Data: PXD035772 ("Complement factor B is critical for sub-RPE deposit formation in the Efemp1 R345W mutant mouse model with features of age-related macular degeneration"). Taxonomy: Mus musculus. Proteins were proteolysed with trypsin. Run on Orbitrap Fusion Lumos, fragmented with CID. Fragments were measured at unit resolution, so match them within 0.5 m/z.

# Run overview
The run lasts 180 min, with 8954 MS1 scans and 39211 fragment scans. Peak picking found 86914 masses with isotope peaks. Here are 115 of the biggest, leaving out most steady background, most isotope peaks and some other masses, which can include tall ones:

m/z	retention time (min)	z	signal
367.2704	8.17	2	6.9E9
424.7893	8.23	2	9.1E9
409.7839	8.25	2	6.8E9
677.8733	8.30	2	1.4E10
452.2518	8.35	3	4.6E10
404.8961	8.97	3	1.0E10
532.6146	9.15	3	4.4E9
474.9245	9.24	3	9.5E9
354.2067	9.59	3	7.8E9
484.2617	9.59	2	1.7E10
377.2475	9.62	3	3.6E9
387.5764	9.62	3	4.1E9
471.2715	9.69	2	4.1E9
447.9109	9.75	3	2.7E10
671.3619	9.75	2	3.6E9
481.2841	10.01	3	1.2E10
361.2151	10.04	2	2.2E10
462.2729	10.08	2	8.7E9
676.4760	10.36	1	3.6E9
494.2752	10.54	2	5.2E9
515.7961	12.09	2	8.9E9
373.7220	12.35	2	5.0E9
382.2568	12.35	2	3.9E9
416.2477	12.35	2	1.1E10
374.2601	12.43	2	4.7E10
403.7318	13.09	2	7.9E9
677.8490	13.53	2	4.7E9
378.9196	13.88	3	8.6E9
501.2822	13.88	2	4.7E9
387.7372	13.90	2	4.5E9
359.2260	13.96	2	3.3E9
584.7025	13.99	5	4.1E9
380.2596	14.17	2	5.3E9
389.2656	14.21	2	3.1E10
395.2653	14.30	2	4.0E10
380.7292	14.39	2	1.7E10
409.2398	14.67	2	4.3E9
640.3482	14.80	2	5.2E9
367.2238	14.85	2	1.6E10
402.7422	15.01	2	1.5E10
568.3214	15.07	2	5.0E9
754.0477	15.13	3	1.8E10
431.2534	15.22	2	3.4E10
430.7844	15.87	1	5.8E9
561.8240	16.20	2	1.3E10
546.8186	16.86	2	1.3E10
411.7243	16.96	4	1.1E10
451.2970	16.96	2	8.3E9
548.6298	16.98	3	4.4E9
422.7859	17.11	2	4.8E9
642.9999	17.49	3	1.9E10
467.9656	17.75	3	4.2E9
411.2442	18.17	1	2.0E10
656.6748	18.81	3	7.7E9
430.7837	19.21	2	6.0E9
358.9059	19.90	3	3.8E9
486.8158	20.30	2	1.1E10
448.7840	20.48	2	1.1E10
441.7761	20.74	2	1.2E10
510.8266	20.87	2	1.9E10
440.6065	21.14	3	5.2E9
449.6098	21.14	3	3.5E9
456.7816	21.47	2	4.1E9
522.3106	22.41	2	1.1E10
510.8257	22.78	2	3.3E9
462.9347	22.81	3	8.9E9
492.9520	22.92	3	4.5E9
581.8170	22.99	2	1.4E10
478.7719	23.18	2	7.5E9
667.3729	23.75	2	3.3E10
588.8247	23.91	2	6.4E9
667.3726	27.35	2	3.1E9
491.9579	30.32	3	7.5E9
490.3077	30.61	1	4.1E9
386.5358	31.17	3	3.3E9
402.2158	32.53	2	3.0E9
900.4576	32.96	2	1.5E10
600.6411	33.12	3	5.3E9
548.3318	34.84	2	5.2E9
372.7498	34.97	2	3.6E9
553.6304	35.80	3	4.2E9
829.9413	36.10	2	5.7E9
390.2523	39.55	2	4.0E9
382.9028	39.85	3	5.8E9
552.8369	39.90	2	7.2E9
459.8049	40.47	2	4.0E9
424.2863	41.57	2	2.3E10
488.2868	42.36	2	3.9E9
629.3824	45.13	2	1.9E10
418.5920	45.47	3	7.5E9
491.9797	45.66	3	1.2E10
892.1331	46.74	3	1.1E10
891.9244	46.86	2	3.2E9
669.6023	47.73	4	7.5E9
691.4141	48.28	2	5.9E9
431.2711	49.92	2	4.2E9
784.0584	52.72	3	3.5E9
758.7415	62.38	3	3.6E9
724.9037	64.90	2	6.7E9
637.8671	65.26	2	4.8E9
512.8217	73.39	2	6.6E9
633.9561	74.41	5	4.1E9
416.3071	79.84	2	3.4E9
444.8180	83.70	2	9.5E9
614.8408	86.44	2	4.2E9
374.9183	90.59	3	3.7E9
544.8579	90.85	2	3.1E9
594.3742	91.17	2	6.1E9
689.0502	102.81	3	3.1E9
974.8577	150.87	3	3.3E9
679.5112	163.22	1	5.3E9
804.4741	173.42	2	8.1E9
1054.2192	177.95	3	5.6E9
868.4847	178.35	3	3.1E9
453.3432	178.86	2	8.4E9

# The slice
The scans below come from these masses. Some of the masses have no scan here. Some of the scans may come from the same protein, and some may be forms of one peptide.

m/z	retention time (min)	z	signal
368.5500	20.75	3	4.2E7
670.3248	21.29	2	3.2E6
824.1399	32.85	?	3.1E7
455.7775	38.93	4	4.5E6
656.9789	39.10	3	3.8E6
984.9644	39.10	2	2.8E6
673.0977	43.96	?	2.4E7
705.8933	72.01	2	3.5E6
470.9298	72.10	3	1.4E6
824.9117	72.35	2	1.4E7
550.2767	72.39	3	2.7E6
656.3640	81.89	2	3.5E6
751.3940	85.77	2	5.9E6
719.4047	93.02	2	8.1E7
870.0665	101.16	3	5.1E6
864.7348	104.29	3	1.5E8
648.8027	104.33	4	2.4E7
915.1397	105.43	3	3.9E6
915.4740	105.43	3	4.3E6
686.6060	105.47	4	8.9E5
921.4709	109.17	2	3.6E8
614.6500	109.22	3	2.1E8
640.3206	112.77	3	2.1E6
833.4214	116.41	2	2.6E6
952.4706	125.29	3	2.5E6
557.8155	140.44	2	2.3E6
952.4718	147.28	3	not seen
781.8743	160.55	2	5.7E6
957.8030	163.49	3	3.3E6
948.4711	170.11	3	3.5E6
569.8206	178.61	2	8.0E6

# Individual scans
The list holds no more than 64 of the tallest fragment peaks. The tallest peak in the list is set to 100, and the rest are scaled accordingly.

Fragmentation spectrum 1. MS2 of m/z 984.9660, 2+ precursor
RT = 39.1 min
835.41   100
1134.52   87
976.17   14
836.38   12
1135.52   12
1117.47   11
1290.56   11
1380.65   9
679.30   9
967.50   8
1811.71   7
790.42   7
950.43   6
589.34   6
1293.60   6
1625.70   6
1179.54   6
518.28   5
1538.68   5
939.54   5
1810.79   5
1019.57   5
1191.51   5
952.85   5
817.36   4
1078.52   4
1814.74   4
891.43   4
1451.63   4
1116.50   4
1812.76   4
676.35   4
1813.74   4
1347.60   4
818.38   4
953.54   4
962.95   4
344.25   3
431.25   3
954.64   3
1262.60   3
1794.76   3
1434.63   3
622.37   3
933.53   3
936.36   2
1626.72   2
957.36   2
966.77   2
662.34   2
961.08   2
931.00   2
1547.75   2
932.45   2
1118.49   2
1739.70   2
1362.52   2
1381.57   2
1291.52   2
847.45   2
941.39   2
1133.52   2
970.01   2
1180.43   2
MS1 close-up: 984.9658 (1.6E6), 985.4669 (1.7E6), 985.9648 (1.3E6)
Matched peaks: 622.37 -> y5, 679.30 -> y6 +G, 835.41 -> y8 +GV, 950.43 -> y9 +D, 1078.52 -> y10 +Q, 1179.54 -> y11 +T, 1293.60 -> y12 +N, 1380.65 -> y13 +S, 1451.63 -> y14 +A, 1538.68 -> y15 +S, 1625.70 -> y16 +S, 344.25 -> b1 +[TMT6plex]-N, 431.25 -> b2 +S, 589.34 -> b4 +SA, 676.35 -> b5 +S, 790.42 -> b6 +N, 891.43 -> b7 +T, 1019.57 -> b8 +Q, 1134.52 -> b9 +D, 1191.51 -> b10 +G, 1290.56 -> b11 +V, 1347.60 -> b12 +G, 1547.75 -> b14 +SL, 1794.76 -> b16 +C[Carbamidomethyl]S, 662.34 -> y6-NH3, 817.36 -> y8-H2O, 932.45 -> y9-H2O, 1362.52 -> y13-H2O, 1116.50 -> b9-H2O, 1117.47 -> b9-NH3, 1262.60 -> a11, 976.17 -> precursor-H2O^2, 836.38 -> y8 isotope, 1118.49 -> b9-NH3 isotope, 1135.52 -> b9 isotope, 1180.43 -> y11 isotope, 1291.52 -> b11 isotope, 1381.57 -> y13 isotope, 1626.72 -> y16 isotope
Assignment: [TMT6plex]-NSSASNTQDGVGSLC[Carbamidomethyl]SR (99%)

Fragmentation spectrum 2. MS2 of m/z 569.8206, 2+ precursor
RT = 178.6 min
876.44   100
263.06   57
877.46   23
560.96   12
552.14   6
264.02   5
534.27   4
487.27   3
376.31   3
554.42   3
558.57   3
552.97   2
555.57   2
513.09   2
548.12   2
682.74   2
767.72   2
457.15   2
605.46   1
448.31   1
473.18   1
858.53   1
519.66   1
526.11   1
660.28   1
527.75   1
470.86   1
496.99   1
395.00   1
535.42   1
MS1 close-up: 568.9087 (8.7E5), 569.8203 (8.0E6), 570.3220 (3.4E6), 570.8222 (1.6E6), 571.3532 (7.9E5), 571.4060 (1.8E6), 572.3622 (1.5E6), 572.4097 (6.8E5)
Matched peaks: none made
Assignment: no reliable match

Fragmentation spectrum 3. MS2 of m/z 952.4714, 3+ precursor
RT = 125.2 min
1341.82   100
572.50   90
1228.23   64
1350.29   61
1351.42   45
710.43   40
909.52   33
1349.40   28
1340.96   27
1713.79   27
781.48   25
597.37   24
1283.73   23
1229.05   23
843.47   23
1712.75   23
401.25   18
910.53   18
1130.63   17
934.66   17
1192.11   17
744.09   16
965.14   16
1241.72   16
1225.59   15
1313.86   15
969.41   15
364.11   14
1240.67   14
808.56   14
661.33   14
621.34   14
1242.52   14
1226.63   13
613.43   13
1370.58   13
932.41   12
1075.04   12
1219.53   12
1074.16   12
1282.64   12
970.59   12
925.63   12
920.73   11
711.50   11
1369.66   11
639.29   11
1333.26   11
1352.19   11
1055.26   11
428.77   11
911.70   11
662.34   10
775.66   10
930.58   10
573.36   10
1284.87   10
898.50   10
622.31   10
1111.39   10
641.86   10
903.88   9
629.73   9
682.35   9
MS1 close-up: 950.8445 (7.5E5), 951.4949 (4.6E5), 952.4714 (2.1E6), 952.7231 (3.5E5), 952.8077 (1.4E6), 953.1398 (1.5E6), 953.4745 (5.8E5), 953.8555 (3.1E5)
Matched peaks: 428.77 -> y7^2, 572.50 -> y10^2 +ASE, 629.73 -> y11^2 +D, 744.09 -> y13^2 +VE, 808.56 -> y14^2 +E, 1228.23 -> y21^2, 401.25 -> b2 +[TMT6plex]-GN, 597.37 -> b4 +PV, 710.43 -> b5 +I, 781.48 -> b6 +A, 909.52 -> b7 +Q, 1240.67 -> b9 +W[Oxidation]E, 1369.66 -> b10 +E, 1712.75 -> b13 +VED, 1283.73 -> b21^2, 1370.58 -> y12-NH3, 711.50 -> b5 isotope, 910.53 -> b7 isotope, 1713.79 -> b13 isotope
Assignment: [TMT6plex]-GNPVIAQW[Oxidation]EEVEDASEEAPLRDR (70%)

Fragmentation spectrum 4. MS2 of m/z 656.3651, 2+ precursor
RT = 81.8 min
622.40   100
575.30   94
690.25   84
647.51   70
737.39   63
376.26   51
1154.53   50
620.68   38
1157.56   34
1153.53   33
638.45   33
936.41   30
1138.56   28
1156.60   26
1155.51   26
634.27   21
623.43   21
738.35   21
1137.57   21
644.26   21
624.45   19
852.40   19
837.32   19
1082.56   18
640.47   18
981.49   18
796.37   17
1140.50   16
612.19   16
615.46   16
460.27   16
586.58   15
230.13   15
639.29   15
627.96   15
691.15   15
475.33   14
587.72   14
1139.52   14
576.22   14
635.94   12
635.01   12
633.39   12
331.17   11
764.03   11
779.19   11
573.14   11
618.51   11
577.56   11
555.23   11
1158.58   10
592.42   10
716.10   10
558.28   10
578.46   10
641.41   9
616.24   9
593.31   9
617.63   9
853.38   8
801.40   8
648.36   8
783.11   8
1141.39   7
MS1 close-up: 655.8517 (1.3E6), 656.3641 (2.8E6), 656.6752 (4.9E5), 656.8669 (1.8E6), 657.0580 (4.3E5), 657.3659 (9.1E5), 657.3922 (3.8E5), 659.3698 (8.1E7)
Matched peaks: 376.26 -> y1 +K[TMT6plex], 475.33 -> y2 +V, 622.40 -> y3 +F, 737.39 -> y4 +D, 852.40 -> y5 +D, 981.49 -> y6 +E, 331.17 -> b1 +[TMT6plex]-T, 460.27 -> b2 +E, 575.30 -> b3 +D, 690.25 -> b4 +D, 837.32 -> b5 +F, 936.41 -> b6 +V, 647.51 -> precursor-H2O^2, 576.22 -> b3 isotope, 623.43 -> y3 isotope, 691.15 -> b4 isotope, 738.35 -> y4 isotope, 853.38 -> y5 isotope
Assignment: [TMT6plex]-TEDDFVK[TMT6plex] (99%)

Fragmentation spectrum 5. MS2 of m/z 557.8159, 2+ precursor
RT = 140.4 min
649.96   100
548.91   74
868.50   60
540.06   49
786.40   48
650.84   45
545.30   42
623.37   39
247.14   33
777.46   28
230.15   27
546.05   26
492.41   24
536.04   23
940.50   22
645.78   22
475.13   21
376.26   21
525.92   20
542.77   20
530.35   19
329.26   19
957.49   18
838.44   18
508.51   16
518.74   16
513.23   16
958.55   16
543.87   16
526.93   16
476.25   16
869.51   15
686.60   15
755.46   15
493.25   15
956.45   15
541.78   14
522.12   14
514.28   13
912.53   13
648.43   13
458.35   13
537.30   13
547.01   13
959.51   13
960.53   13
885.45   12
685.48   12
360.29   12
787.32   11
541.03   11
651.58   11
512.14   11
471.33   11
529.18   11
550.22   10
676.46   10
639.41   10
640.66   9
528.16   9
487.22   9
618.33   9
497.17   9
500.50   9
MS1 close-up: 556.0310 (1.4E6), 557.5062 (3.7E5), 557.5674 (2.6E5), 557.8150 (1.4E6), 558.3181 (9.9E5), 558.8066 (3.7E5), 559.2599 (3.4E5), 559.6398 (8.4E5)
Matched peaks: 492.41 -> y4, 639.41 -> y5 +F, 786.40 -> y6 +F, 329.26 -> b1 +[TMT6plex]-V, 623.37 -> b3 +FF, 777.46 -> b5 +PG, 940.50 -> b6 +Y, 458.35 -> b2-H2O, 548.91 -> precursor-H2O^2, 787.32 -> y6 isotope
Assignment: [TMT6plex]-VFFPGYR (98%)

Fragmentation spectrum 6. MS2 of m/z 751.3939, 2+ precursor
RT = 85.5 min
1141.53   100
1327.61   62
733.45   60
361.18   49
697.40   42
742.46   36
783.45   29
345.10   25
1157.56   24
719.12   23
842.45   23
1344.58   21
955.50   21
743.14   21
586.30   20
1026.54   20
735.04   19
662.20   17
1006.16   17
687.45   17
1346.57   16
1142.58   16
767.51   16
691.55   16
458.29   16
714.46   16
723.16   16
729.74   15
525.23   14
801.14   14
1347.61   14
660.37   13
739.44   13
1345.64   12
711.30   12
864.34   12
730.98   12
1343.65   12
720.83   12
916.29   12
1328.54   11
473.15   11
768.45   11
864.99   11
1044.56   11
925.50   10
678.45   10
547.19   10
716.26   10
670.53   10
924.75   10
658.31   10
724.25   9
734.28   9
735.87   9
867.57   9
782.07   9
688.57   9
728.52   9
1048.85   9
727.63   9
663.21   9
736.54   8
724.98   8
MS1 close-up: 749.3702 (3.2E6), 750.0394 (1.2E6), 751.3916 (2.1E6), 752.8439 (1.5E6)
Matched peaks: 361.18 -> y3 +ADR, 547.19 -> y5 +AD, 660.37 -> y6 +L, 916.29 -> y8 +QQ, 1044.56 -> y9 +Q, 1157.56 -> y10 +L, 345.10 -> b1 +[TMT6plex]-D, 458.29 -> b2 +L, 586.30 -> b3 +Q, 714.46 -> b4 +Q, 842.45 -> b5 +Q, 955.50 -> b6 +L, 1026.54 -> b7 +A, 1141.53 -> b8 +D, 1327.61 -> b10 +AD, 697.40 -> b4-NH3, 742.46 -> precursor-H2O^2, 1142.58 -> b8 isotope, 1328.54 -> b10 isotope
Assignment: [TMT6plex]-DLQQQLADADR (99%)

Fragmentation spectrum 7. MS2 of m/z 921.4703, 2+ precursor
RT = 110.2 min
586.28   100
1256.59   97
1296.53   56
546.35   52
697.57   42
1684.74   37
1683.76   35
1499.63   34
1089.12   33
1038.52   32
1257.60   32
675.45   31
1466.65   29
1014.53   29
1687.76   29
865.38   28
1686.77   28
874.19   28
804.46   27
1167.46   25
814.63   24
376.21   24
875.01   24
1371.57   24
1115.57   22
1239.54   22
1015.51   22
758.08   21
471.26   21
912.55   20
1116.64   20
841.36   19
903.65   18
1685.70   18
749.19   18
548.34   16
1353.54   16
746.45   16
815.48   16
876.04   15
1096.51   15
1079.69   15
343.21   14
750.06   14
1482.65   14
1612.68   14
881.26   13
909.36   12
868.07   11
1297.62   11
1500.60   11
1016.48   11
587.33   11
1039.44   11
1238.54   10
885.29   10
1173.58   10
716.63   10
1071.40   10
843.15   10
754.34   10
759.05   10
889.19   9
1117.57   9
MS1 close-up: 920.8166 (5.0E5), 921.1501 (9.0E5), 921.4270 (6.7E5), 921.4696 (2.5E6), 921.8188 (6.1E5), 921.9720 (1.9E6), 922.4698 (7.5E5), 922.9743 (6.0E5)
Matched peaks: 376.21 -> y1 +K[TMT6plex], 546.35 -> y3 +GL, 675.45 -> y4 +E, 804.46 -> y5 +E, 1096.51 -> y7 +YE, 1256.59 -> y8 +C[Carbamidomethyl], 1371.57 -> y9 +D, 1499.63 -> y10 +Q, 343.21 -> b1 +[TMT6plex]-I, 471.26 -> b2 +Q, 586.28 -> b3 +D, 746.45 -> b4 +C[Carbamidomethyl], 909.36 -> b5 +Y, 1038.52 -> b6 +E, 1167.46 -> b7 +E, 1296.53 -> b8 +E, 1353.54 -> b9 +G, 1466.65 -> b10 +L, 1238.54 -> y8-H2O, 1239.54 -> y8-NH3, 1482.65 -> y10-NH3, 912.55 -> precursor-H2O^2, 587.33 -> b3 isotope, 1039.44 -> b6 isotope, 1257.60 -> y8 isotope, 1297.62 -> b8 isotope, 1500.60 -> y10 isotope
Assignment: [TMT6plex]-IQDC[Carbamidomethyl]YEEEGLK[TMT6plex] (99%)

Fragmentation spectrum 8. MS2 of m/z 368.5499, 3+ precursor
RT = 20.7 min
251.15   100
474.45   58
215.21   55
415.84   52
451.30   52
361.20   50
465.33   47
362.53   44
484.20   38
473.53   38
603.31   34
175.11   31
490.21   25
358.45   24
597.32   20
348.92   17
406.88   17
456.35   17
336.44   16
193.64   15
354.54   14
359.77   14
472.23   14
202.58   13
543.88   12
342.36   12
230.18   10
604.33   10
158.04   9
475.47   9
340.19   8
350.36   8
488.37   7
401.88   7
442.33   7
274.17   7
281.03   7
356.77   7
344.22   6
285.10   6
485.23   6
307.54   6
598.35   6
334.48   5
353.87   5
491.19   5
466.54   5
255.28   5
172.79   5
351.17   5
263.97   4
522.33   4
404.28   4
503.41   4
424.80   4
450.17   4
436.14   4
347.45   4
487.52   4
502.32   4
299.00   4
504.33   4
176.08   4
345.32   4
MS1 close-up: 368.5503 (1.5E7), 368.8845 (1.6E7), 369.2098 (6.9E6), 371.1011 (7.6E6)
Matched peaks: 175.11 -> y1 +R, 274.17 -> y2 +V, 361.20 -> y3 +S, 490.21 -> y4 +E, 603.31 -> y5 +L, 359.77 -> y6^2 +D, 193.64 -> b1^2 +[TMT6plex]-R, 251.15 -> b2^2 +D, 415.84 -> b5^2 +LES, 465.33 -> b6^2 +V, 158.04 -> y1-NH3, 597.32 -> b3-NH3, 406.88 -> b5-H2O^2, 456.35 -> b6-H2O^2, 362.53 -> precursor-H2O^3, 491.19 -> y4 isotope, 598.35 -> b3-NH3 isotope, 604.33 -> y5 isotope
Assignment: [TMT6plex]-RDLESVR (99%)

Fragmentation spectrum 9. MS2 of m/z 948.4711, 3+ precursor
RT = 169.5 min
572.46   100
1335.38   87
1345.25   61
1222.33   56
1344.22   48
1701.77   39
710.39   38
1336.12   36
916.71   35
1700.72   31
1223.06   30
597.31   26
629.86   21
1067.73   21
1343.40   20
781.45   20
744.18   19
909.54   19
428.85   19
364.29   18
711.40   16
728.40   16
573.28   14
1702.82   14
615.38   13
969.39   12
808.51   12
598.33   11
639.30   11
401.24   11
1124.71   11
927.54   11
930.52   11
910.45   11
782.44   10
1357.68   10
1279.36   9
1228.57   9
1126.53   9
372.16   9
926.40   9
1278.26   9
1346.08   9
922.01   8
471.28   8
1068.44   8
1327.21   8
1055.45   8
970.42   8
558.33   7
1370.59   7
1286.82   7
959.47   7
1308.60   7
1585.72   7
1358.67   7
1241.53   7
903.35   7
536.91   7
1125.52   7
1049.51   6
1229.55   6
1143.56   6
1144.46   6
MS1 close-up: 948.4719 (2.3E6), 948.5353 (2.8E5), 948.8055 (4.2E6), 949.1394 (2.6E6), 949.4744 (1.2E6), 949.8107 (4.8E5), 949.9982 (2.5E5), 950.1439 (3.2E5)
Matched peaks: 364.29 -> y6^2, 428.85 -> y7^2 +E, 536.91 -> y9^2 +SE, 1143.56 -> y10 +A, 572.46 -> y10^2, 629.86 -> y11^2 +D, 808.51 -> y14^2 +EVE, 1067.73 -> y18^2, 1222.33 -> y21^2 +PVI, 1279.36 -> y22^2 +N, 401.24 -> b2 +[TMT6plex]-GN, 597.31 -> b4 +PV, 710.39 -> b5 +I, 781.45 -> b6 +A, 909.54 -> b7 +Q, 1228.57 -> b9 +W[Trp->Kynurenin]E, 1357.68 -> b10 +E, 1585.72 -> b12 +VE, 1700.72 -> b13 +D, 1335.38 -> b22^2, 639.30 -> y5-NH3, 1055.45 -> y9-NH3, 1126.53 -> y10-NH3, 1241.53 -> y11-NH3, 1370.59 -> y12-NH3, 598.33 -> b4 isotope, 711.40 -> b5 isotope, 782.44 -> b6 isotope, 910.45 -> b7 isotope, 1229.55 -> b9 isotope, 1358.67 -> b10 isotope, 1701.77 -> b13 isotope
Assignment: [TMT6plex]-GNPVIAQW[Trp->Kynurenin]EEVEDASEEAPLRDR (85%)

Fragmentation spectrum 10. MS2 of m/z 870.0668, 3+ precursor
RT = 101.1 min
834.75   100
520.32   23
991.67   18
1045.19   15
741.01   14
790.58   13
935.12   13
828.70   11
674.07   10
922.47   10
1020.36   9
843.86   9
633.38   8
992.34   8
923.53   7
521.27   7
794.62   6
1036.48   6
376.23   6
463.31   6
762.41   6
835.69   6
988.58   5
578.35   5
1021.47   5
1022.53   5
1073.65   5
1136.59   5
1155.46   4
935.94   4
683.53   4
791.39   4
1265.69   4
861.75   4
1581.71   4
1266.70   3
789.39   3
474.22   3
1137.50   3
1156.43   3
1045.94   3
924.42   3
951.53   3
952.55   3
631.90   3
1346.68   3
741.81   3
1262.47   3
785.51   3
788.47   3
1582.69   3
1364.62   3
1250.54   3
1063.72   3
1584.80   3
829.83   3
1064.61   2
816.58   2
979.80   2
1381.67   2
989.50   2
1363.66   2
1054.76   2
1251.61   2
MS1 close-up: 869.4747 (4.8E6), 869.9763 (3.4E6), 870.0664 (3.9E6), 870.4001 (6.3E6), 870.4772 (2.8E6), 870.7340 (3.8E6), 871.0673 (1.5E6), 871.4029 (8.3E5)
Matched peaks: 376.23 -> y1 +K[TMT6plex], 463.31 -> y2 +S, 520.32 -> y3 +G, 633.38 -> y4 +I, 762.41 -> y5 +E, 922.47 -> y6 +C[Carbamidomethyl], 1136.59 -> y8 +DV, 1346.68 -> y10 +PI, 674.07 -> y10^2, 788.47 -> y12^2 +ND, 1262.47 -> b9, 631.90 -> b9^2, 843.86 -> b13^2, 988.58 -> b15^2 +C[Carbamidomethyl]E, 1045.19 -> b16^2 +I, 1073.65 -> b17^2 +G, 834.75 -> b13-H2O^2, 521.27 -> y3 isotope, 923.53 -> y6 isotope, 1137.50 -> y8 isotope
Assignment: [TMT6plex]-H[Oxidation]TGC[Carbamidomethyl]C[Carbamidomethyl]GDNDPIDVC[Carbamidomethyl]EIGSK[TMT6plex] (70%)

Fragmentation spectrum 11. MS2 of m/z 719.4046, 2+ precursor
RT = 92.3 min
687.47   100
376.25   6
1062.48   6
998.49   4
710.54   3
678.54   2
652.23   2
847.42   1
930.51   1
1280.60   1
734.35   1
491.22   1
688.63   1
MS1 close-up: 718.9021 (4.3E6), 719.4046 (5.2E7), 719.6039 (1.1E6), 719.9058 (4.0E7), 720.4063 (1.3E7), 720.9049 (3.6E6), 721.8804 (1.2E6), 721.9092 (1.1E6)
Matched peaks: 376.25 -> y1 +K[TMT6plex], 491.22 -> y2 +D, 734.35 -> y4 +NE, 847.42 -> y5 +L, 1062.48 -> b7, 930.51 -> b6-NH3, 710.54 -> precursor-H2O^2
Assignment: [TMT6plex]-TLM[Oxidation]LNEDK[TMT6plex] (90%)

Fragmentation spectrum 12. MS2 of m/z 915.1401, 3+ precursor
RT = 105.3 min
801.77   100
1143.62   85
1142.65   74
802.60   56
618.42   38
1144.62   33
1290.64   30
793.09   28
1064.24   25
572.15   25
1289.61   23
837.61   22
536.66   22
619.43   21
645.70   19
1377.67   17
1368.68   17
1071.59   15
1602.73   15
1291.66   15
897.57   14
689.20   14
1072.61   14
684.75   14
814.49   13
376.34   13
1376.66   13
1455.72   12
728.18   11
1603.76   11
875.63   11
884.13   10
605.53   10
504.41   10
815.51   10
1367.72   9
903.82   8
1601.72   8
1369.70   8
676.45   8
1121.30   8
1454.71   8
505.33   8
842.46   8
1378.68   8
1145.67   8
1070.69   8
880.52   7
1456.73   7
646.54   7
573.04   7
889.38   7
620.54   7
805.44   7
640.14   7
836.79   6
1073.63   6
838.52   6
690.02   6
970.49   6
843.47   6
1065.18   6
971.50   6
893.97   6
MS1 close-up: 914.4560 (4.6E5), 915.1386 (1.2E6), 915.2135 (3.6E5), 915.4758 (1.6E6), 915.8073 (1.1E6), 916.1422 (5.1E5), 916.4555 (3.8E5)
Matched peaks: 376.34 -> y1 +K[TMT6plex], 504.41 -> y2 +Q, 605.53 -> y3 +T, 676.45 -> y4 +A, 805.44 -> y5 +E, 1289.61 -> y9, 1376.66 -> y10 +S, 1601.72 -> y13 +PGA, 801.77 -> y13^2, 836.79 -> y14^2 +A, 505.33 -> b3 +[TMT6plex]-TSS, 618.42 -> b4 +I, 814.49 -> b6 +PV, 1071.59 -> b8 +QE, 1142.65 -> b9 +A, 1367.72 -> b12 +PGA, 684.75 -> b12^2, 1454.71 -> b13 +S, 728.18 -> b13^2
Assignment: [TMT6plex]-TSSIPVQEAPGASPEEEEATQK[TMT6plex] (99%)

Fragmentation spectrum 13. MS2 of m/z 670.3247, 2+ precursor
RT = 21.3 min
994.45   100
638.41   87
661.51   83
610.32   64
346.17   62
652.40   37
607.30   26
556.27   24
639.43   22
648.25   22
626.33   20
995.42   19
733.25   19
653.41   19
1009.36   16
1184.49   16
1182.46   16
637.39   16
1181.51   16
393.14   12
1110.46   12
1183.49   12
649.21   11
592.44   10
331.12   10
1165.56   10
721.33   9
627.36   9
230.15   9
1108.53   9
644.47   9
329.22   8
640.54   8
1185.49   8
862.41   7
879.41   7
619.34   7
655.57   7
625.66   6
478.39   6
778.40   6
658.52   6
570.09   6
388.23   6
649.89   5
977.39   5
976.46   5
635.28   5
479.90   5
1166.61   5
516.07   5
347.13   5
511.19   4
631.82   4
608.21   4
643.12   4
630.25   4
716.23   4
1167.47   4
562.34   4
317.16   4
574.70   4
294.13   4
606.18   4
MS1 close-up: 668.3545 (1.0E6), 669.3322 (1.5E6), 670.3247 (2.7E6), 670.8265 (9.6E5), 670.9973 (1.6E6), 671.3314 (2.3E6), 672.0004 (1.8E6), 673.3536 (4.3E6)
Matched peaks: 346.17 -> y3 +NGR, 562.34 -> y5 +TD, 619.34 -> y6 +G, 733.25 -> y7 +N, 1009.36 -> y9 +FE, 331.12 -> b1 +[TMT6plex]-T, 478.39 -> b2 +F, 607.30 -> b3 +E, 721.33 -> b4 +N, 778.40 -> b5 +G, 879.41 -> b6 +T, 994.45 -> b7 +D, 1108.53 -> b8 +N, 1165.56 -> b9 +G, 716.23 -> y7-NH3, 976.46 -> b7-H2O, 977.39 -> b7-NH3, 661.51 -> precursor-H2O^2, 608.21 -> b3 isotope, 995.42 -> b7 isotope, 1166.61 -> b9 isotope
Assignment: [TMT6plex]-TFENGTDNGR (99%)

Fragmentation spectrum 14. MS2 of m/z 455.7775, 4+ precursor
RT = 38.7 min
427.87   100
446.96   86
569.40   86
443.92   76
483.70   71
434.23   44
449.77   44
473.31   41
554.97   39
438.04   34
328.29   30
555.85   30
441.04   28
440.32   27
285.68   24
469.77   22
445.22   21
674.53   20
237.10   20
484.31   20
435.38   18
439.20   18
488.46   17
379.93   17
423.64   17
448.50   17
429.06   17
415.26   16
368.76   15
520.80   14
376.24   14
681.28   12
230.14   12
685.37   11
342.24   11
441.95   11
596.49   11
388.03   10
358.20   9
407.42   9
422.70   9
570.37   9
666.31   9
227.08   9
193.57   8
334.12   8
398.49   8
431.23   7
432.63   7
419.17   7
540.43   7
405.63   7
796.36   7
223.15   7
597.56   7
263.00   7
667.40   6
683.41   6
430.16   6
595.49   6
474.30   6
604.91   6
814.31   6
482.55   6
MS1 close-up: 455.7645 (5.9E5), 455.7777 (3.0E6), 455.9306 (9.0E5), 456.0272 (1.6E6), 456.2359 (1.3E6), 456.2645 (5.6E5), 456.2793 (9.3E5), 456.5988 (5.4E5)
Matched peaks: 376.24 -> y1 +K[TMT6plex], 427.87 -> y5^2, 520.80 -> y7^2 +GE, 569.40 -> y8^2 +P, 193.57 -> b1^2 +[TMT6plex]-R, 285.68 -> b3^2 +SP, 683.41 -> b4 +L, 419.17 -> b6^2 +PG, 483.70 -> b7^2 +E, 596.49 -> b9^2 +PQ, 445.22 -> a2, 237.10 -> b2^2 or y2^2, 358.20 -> a1 or y1-H2O, 473.31 -> y2 or b2, 674.53 -> y10^2 or b10^2
Assignment: [TMT6plex]-RSPLPGEPQRPK[TMT6plex] (99%)

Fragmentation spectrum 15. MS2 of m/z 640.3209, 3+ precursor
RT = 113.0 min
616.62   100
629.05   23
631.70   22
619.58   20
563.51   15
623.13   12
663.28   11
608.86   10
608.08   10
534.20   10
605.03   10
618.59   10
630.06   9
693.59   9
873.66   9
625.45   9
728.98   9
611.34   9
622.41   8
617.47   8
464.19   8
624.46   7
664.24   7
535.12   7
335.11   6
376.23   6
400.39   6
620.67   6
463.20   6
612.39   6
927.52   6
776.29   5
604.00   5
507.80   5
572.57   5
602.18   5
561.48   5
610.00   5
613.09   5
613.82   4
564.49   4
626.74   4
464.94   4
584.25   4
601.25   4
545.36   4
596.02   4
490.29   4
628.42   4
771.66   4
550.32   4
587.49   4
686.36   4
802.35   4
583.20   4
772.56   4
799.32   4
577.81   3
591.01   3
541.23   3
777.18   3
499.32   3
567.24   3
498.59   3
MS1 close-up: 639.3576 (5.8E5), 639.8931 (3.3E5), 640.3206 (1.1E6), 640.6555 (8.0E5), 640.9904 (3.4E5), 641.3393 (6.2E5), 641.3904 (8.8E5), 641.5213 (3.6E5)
Matched peaks: 335.11 -> y2 +C[Carbamidomethyl]R, 463.20 -> y3 +Q, 534.20 -> y4 +A, 663.28 -> y5 +E, 776.29 -> y6 +L, 686.36 -> b4, 799.32 -> b5 +L, 927.52 -> b6 +Q, 629.05 -> b9^2 +SEL, 693.59 -> b10^2 +E, 728.98 -> b11^2 +A, 563.51 -> b8-H2O^2, 777.18 -> y6 isotope
Assignment: [TMT6plex]-VNQDLQSELEAQC[Carbamidomethyl]R (90%)

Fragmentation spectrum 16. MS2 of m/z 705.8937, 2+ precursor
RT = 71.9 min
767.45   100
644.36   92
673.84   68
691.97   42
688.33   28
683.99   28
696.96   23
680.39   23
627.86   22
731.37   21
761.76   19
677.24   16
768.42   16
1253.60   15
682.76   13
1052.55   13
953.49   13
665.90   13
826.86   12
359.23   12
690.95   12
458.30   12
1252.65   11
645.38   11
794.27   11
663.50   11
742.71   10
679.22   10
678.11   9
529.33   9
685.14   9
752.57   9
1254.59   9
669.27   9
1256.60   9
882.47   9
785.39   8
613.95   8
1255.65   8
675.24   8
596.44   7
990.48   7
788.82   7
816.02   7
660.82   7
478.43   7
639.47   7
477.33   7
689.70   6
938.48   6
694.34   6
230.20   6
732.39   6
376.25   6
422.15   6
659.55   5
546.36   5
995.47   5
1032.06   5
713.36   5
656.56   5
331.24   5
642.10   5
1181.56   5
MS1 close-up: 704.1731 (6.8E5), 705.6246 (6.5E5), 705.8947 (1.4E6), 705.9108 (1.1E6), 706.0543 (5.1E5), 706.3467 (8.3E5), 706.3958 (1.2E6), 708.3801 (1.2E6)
Matched peaks: 680.39 -> y6, 767.45 -> y7 +S, 882.47 -> y8 +D, 953.49 -> y9 +A, 477.33 -> y9^2, 1052.55 -> y10 +V, 359.23 -> b1 +[TMT6plex]-E, 458.30 -> b2 +V, 529.33 -> b3 +A, 644.36 -> b4 +D, 731.37 -> b5 +S, 713.36 -> b5-H2O, 331.24 -> a1, 696.96 -> precursor-H2O^2, 645.38 -> b4 isotope, 732.39 -> b5 isotope, 768.42 -> y7 isotope
Assignment: [TMT6plex]-EVADSPPPLTR (98%)

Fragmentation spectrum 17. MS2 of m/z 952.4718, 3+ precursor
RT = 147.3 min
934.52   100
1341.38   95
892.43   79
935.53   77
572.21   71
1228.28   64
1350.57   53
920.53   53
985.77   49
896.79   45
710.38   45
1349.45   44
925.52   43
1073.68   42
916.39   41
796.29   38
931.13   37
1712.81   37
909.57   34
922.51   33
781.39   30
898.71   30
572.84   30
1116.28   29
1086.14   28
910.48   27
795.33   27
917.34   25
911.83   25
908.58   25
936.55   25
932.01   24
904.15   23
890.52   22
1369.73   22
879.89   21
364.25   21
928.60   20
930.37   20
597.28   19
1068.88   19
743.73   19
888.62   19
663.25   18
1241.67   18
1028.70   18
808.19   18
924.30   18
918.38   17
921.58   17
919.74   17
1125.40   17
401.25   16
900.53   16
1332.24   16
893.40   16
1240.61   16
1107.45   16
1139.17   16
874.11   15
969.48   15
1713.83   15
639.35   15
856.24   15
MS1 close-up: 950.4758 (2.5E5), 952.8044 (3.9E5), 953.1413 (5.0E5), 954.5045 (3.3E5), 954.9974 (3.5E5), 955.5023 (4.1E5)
Compared with scan 9, the neutral mass is about 12.00 Da heavier. The peaks in common include scan 9's b2, b4, b5, b6, b7, y6^2, y10^2 and y14^2. Moved by the same mass, divided by the ion's charge: scan 9's b9 to 1240.61, b10 to 1369.73, b13 to 1712.81, b22^2 to 1341.38, y18^2 to 1073.68.
Matched peaks: 364.25 -> y6^2, 572.21 -> y10^2, 743.73 -> y13^2 +VED, 808.19 -> y14^2 +E, 1073.68 -> y18^2, 1228.28 -> y21^2 +PVI, 401.25 -> b2 +[TMT6plex]-GN, 597.28 -> b4 +PV, 710.38 -> b5 +I, 781.39 -> b6 +A, 909.57 -> b7 +Q, 1240.61 -> b9 +W[Oxidation]E, 1369.73 -> b10 +E, 1712.81 -> b13 +VED, 892.43 -> b14^2 +A, 1341.38 -> b22^2, 639.35 -> y5-NH3, 1332.24 -> b22-H2O^2, 1713.83 -> b13 isotope
Assignment: [TMT6plex]-GNPVIAQW[Oxidation]EEVEDASEEAPLRDR (70%)

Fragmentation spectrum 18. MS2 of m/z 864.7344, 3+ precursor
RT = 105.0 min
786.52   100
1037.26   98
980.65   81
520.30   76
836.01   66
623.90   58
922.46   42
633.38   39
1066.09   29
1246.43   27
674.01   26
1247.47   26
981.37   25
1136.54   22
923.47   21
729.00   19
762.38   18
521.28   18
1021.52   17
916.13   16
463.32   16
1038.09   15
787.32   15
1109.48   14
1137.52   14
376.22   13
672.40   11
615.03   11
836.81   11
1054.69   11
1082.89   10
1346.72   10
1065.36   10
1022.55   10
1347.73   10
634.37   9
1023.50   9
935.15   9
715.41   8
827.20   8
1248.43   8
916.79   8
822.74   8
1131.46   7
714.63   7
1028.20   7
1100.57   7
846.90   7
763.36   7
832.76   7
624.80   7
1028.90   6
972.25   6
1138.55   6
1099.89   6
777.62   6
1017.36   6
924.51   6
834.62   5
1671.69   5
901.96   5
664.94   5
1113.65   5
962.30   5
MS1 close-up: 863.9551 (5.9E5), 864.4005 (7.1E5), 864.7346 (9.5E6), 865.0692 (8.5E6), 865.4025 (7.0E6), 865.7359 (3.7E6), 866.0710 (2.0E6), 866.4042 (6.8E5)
Matched peaks: 376.22 -> y1 +K[TMT6plex], 463.32 -> y2 +S, 520.30 -> y3 +G, 633.38 -> y4 +I, 762.38 -> y5 +E, 922.46 -> y6 +C[Carbamidomethyl], 1021.52 -> y7 +V, 1136.54 -> y8 +D, 1346.72 -> y10 +PI, 674.01 -> y10^2, 1113.65 -> y18^2, 1017.36 -> b7, 1131.46 -> b8 +N, 1246.43 -> b9 +D, 623.90 -> b9^2, 672.40 -> b10^2 +P, 729.00 -> b11^2 +I, 786.52 -> b12^2 +D, 836.01 -> b13^2 +V, 916.13 -> b14^2 +C[Carbamidomethyl], 980.65 -> b15^2 +E, 1037.26 -> b16^2 +I, 1065.36 -> b17^2 +G, 664.94 -> y10-H2O^2, 1099.89 -> b18-H2O^2, 521.28 -> y3 isotope, 634.37 -> y4 isotope, 763.36 -> y5 isotope, 923.47 -> y6 isotope, 1022.55 -> y7 isotope, 1137.52 -> y8 isotope, 1247.47 -> b9 isotope, 1347.73 -> y10 isotope
Assignment: [TMT6plex]-HTGC[Carbamidomethyl]C[Carbamidomethyl]GDNDPIDVC[Carbamidomethyl]EIGSK[TMT6plex] (99%)

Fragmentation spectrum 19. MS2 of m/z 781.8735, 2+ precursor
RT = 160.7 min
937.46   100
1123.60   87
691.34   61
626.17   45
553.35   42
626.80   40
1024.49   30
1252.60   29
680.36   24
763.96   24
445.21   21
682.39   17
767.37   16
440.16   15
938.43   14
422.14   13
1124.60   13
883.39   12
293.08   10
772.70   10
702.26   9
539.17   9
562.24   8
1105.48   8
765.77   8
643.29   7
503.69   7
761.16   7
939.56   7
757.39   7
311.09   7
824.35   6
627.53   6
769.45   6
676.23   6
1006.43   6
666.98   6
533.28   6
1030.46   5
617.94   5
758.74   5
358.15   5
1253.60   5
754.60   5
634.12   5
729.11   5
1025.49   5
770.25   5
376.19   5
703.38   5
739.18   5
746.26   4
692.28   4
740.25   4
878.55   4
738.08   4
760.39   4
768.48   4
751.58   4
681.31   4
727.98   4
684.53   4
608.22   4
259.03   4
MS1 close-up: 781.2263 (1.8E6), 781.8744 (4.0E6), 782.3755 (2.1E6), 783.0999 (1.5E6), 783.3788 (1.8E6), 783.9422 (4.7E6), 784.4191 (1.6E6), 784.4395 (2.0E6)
Matched peaks: 311.09 -> y2 +EY, 440.16 -> y3 +E, 539.17 -> y4 +V, 626.17 -> y5 +S, 883.39 -> y8 +SGL, 1030.46 -> y9 +F, 533.28 -> b3 +[TMT6plex]-DTS, 680.36 -> b4 +F, 767.37 -> b5 +S, 824.35 -> b6 +G, 937.46 -> b7 +L, 1024.49 -> b8 +S, 1123.60 -> b9 +V, 1252.60 -> b10 +E, 293.08 -> y2-H2O, 422.14 -> y3-H2O, 608.22 -> y5-H2O, 1006.43 -> b8-H2O, 1105.48 -> b9-H2O, 772.70 -> precursor-H2O^2, 681.31 -> b4 isotope, 768.48 -> b5 isotope, 938.43 -> b7 isotope, 1025.49 -> b8 isotope, 1124.60 -> b9 isotope, 1253.60 -> b10 isotope
Assignment: [TMT6plex]-DTSFSGLSVEEY (99%)

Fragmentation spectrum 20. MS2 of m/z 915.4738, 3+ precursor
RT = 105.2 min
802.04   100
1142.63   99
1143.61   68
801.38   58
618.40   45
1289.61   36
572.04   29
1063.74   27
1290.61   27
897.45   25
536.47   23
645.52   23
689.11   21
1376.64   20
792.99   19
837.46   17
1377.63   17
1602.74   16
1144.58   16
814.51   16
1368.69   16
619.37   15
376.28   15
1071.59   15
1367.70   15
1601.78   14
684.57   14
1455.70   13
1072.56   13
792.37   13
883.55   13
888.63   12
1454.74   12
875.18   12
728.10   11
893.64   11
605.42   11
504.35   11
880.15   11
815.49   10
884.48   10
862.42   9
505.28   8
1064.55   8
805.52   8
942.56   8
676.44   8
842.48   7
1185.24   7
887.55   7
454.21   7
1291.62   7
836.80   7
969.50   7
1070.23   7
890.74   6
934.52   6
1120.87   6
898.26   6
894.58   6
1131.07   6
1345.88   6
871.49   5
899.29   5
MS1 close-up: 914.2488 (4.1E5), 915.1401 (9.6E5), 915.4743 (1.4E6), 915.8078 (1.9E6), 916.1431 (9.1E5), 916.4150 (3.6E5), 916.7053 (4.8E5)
Matched peaks: 376.28 -> y1 +K[TMT6plex], 504.35 -> y2 +Q, 605.42 -> y3 +T, 676.44 -> y4 +A, 805.52 -> y5 +E, 934.52 -> y6 +E, 1289.61 -> y9 +PEE, 645.52 -> y9^2, 1376.64 -> y10 +S, 689.11 -> y10^2, 1601.78 -> y13 +PGA, 801.38 -> y13^2, 836.80 -> y14^2 +A, 1063.74 -> y18^2, 618.40 -> b4, 814.51 -> b6 +PV, 942.56 -> b7 +Q, 1071.59 -> b8 +E, 536.47 -> b8^2, 1142.63 -> b9 +A, 572.04 -> b9^2, 1367.70 -> b12 +PGA, 684.57 -> b12^2, 1454.74 -> b13 +S, 728.10 -> b13^2, 1070.23 -> b19^2, 792.37 -> y13-H2O^2, 619.37 -> b4 isotope, 815.49 -> b6 isotope, 1143.61 -> b9 isotope, 1290.61 -> y9 isotope, 1368.69 -> b12 isotope, 1377.63 -> y10 isotope, 1455.70 -> b13 isotope, 1602.74 -> y13 isotope
Assignment: [TMT6plex]-TSSIPVQEAPGASPEEEEATQK[TMT6plex] picked at isotope +1 (99%)

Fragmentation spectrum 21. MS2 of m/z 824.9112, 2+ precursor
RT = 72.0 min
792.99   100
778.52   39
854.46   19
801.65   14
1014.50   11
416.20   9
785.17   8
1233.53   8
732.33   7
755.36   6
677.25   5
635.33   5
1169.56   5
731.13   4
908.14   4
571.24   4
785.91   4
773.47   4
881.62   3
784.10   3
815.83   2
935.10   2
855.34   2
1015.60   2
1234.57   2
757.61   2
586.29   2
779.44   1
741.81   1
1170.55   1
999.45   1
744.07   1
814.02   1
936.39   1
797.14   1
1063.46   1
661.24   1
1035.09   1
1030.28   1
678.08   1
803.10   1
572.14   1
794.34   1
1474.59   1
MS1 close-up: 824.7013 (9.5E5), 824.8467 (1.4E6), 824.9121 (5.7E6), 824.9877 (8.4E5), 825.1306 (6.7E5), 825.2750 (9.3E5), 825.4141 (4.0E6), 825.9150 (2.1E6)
Matched peaks: 635.33 -> y5, 1233.53 -> y12, 416.20 -> b2 +[TMT6plex]-AD, 1014.50 -> b9, 732.33 -> y6-H2O, 881.62 -> b8-H2O, 815.83 -> precursor-H2O^2, 1015.60 -> b9 isotope, 1234.57 -> y12 isotope
Assignment: [TMT6plex]-ADGLGGQADLM[Oxidation]AER (90%)

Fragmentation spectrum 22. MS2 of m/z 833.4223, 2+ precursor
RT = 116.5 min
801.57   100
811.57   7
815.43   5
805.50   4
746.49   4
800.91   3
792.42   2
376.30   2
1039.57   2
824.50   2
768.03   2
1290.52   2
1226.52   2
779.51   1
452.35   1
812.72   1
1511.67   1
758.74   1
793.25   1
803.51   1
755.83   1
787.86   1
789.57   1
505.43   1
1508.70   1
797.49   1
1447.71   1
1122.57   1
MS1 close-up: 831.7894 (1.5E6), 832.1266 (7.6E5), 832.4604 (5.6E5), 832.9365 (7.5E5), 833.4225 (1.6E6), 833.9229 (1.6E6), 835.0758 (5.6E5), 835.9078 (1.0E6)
Matched peaks: 376.30 -> y1 +K[TMT6plex]
Assignment: [TMT6plex]-SYM[Oxidation]GGC[Carbamidomethyl]FLEK[TMT6plex] (65%)

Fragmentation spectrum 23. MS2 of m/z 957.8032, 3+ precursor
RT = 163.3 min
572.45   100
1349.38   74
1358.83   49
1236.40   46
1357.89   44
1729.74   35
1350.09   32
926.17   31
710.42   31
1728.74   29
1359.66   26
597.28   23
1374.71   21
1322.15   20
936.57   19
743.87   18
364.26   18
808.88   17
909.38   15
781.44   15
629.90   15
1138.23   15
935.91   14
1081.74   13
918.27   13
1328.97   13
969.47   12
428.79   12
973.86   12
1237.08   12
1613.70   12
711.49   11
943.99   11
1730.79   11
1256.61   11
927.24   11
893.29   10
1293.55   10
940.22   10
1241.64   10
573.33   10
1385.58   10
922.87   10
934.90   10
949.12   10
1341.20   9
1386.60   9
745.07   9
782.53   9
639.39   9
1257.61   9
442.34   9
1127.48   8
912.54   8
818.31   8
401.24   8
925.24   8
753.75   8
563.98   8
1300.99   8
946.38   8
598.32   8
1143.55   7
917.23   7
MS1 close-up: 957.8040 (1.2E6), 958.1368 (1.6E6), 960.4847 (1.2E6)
Compared with scan 9, the neutral mass is about 28.00 Da heavier. Recurring here: that scan's b6, b7, y6^2, y7^2, y10, y10^2, y11^2 and y14^2. Moved by the same mass, divided by the ion's charge: scan 9's b9 to 1256.61, b10 to 1385.58, b12 to 1613.70, b13 to 1728.74, b22^2 to 1349.38.
Matched peaks: 364.26 -> y6^2, 428.79 -> y7^2 +E, 1143.55 -> y10 +ASE, 572.45 -> y10^2, 629.90 -> y11^2 +D, 743.87 -> y13^2 +VE, 808.88 -> y14^2 +E, 1081.74 -> y18^2, 1138.23 -> y19^2 +I, 1236.40 -> y21^2 +PV, 1293.55 -> y22^2 +N, 401.24 -> b2 +[TMT6plex]-GN, 597.28 -> b4 +PV, 710.42 -> b5 +I, 781.44 -> b6 +A, 909.38 -> b7 +Q, 1127.48 -> b8 +W[Dioxidation], 1256.61 -> b9 +E, 1385.58 -> b10 +E, 1613.70 -> b12 +VE, 1728.74 -> b13 +D, 943.99 -> b15^2 +AS, 1349.38 -> b22^2, 639.39 -> y5-NH3, 934.90 -> b15-H2O^2, 598.32 -> b4 isotope, 711.49 -> b5 isotope, 782.53 -> b6 isotope, 1257.61 -> b9 isotope, 1386.60 -> b10 isotope, 1729.74 -> b13 isotope
Assignment: [TMT6plex]-GNPVIAQW[Dioxidation]EEVEDASEEAPLRDR (90%)

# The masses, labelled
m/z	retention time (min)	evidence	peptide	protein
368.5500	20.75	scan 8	[TMT6plex]-RDLESVR	Uaca
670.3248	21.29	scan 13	[TMT6plex]-TFENGTDNGR	Uncharacterized protein C6orf132 homolog (Q91Z58)
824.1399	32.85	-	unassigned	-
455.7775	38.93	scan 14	[TMT6plex]-RSPLPGEPQRPK[TMT6plex]	Dffa
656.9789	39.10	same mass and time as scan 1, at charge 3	[TMT6plex]-NSSASNTQDGVGSLC[Carbamidomethyl]SR	Pxn
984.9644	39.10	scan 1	[TMT6plex]-NSSASNTQDGVGSLC[Carbamidomethyl]SR	Pxn
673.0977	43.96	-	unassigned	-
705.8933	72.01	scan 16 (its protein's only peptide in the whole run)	[TMT6plex]-EVADSPPPLTR	Itprid2 (rests on one peptide)
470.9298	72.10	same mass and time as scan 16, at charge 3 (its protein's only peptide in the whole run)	[TMT6plex]-EVADSPPPLTR	Itprid2 (rests on one peptide)
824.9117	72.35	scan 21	[TMT6plex]-ADGLGGQADLM[Oxidation]AER	Sv2b
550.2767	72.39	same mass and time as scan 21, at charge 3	[TMT6plex]-ADGLGGQADLM[Oxidation]AER	Sv2b
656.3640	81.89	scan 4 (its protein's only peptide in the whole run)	[TMT6plex]-TEDDFVK[TMT6plex]	Rrp1b (rests on one peptide)
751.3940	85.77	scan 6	[TMT6plex]-DLQQQLADADR	Uaca
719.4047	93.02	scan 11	[TMT6plex]-TLM[Oxidation]LNEDK[TMT6plex]	Srl (or a close relative)
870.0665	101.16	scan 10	[TMT6plex]-H[Oxidation]TGC[Carbamidomethyl]C[Carbamidomethyl]GDNDPIDVC[Carbamidomethyl]EIGSK[TMT6plex] (uncertain)	Ppa1, if the peptide is right
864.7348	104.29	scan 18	[TMT6plex]-HTGC[Carbamidomethyl]C[Carbamidomethyl]GDNDPIDVC[Carbamidomethyl]EIGSK[TMT6plex]	Ppa1
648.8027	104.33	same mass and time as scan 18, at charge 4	[TMT6plex]-HTGC[Carbamidomethyl]C[Carbamidomethyl]GDNDPIDVC[Carbamidomethyl]EIGSK[TMT6plex]	Ppa1
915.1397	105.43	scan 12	[TMT6plex]-TSSIPVQEAPGASPEEEEATQK[TMT6plex]	Uncharacterized protein C6orf132 homolog (Q91Z58)
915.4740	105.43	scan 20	[TMT6plex]-TSSIPVQEAPGASPEEEEATQK[TMT6plex] picked at isotope +1	Uncharacterized protein C6orf132 homolog (Q91Z58)
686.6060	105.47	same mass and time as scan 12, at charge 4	[TMT6plex]-TSSIPVQEAPGASPEEEEATQK[TMT6plex]	Uncharacterized protein C6orf132 homolog (Q91Z58)
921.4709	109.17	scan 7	[TMT6plex]-IQDC[Carbamidomethyl]YEEEGLK[TMT6plex]	Scgb2b2
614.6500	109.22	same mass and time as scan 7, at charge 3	[TMT6plex]-IQDC[Carbamidomethyl]YEEEGLK[TMT6plex]	Scgb2b2
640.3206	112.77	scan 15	[TMT6plex]-VNQDLQSELEAQC[Carbamidomethyl]R	Mprip
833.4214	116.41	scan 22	[TMT6plex]-SYM[Oxidation]GGC[Carbamidomethyl]FLEK[TMT6plex] (uncertain)	Srl (or a close relative), if the peptide is right
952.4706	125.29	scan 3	[TMT6plex]-GNPVIAQW[Oxidation]EEVEDASEEAPLRDR (uncertain)	Srl, if the peptide is right
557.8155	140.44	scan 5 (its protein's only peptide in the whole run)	[TMT6plex]-VFFPGYR	Plxnb1 (rests on one peptide)
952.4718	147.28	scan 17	[TMT6plex]-GNPVIAQW[Oxidation]EEVEDASEEAPLRDR (uncertain)	Srl, if the peptide is right
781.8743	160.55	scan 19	[TMT6plex]-DTSFSGLSVEEY	Uqcc2
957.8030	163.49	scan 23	[TMT6plex]-GNPVIAQW[Dioxidation]EEVEDASEEAPLRDR	Srl
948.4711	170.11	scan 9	[TMT6plex]-GNPVIAQW[Trp->Kynurenin]EEVEDASEEAPLRDR	Srl
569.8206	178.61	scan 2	unassigned	-

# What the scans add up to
- Scans 6 and 8: 2 peptides of Uveal autoantigen with coiled-coil domains and ankyrin repeats (Uaca, Q8CGB3). These scans cover residues 674-680 and 1360-1370 of its 1411 residues.
- Scans 9, 11 and 23: 2 peptides of Isoform 2 of Sarcalumenin (Srl, Q7TQ48-1). These scans cover residues 450-472 and 478-485 of its 910 residues. 1 of the peptides could also come from a close relative. Scans 3, 17 and 22 may belong here too.
- Scans 12, 13 and 20: 2 peptides of Uncharacterized protein C6orf132 homolog (Q91Z58). These scans cover residues 307-328 and 594-603 of its 1206 residues.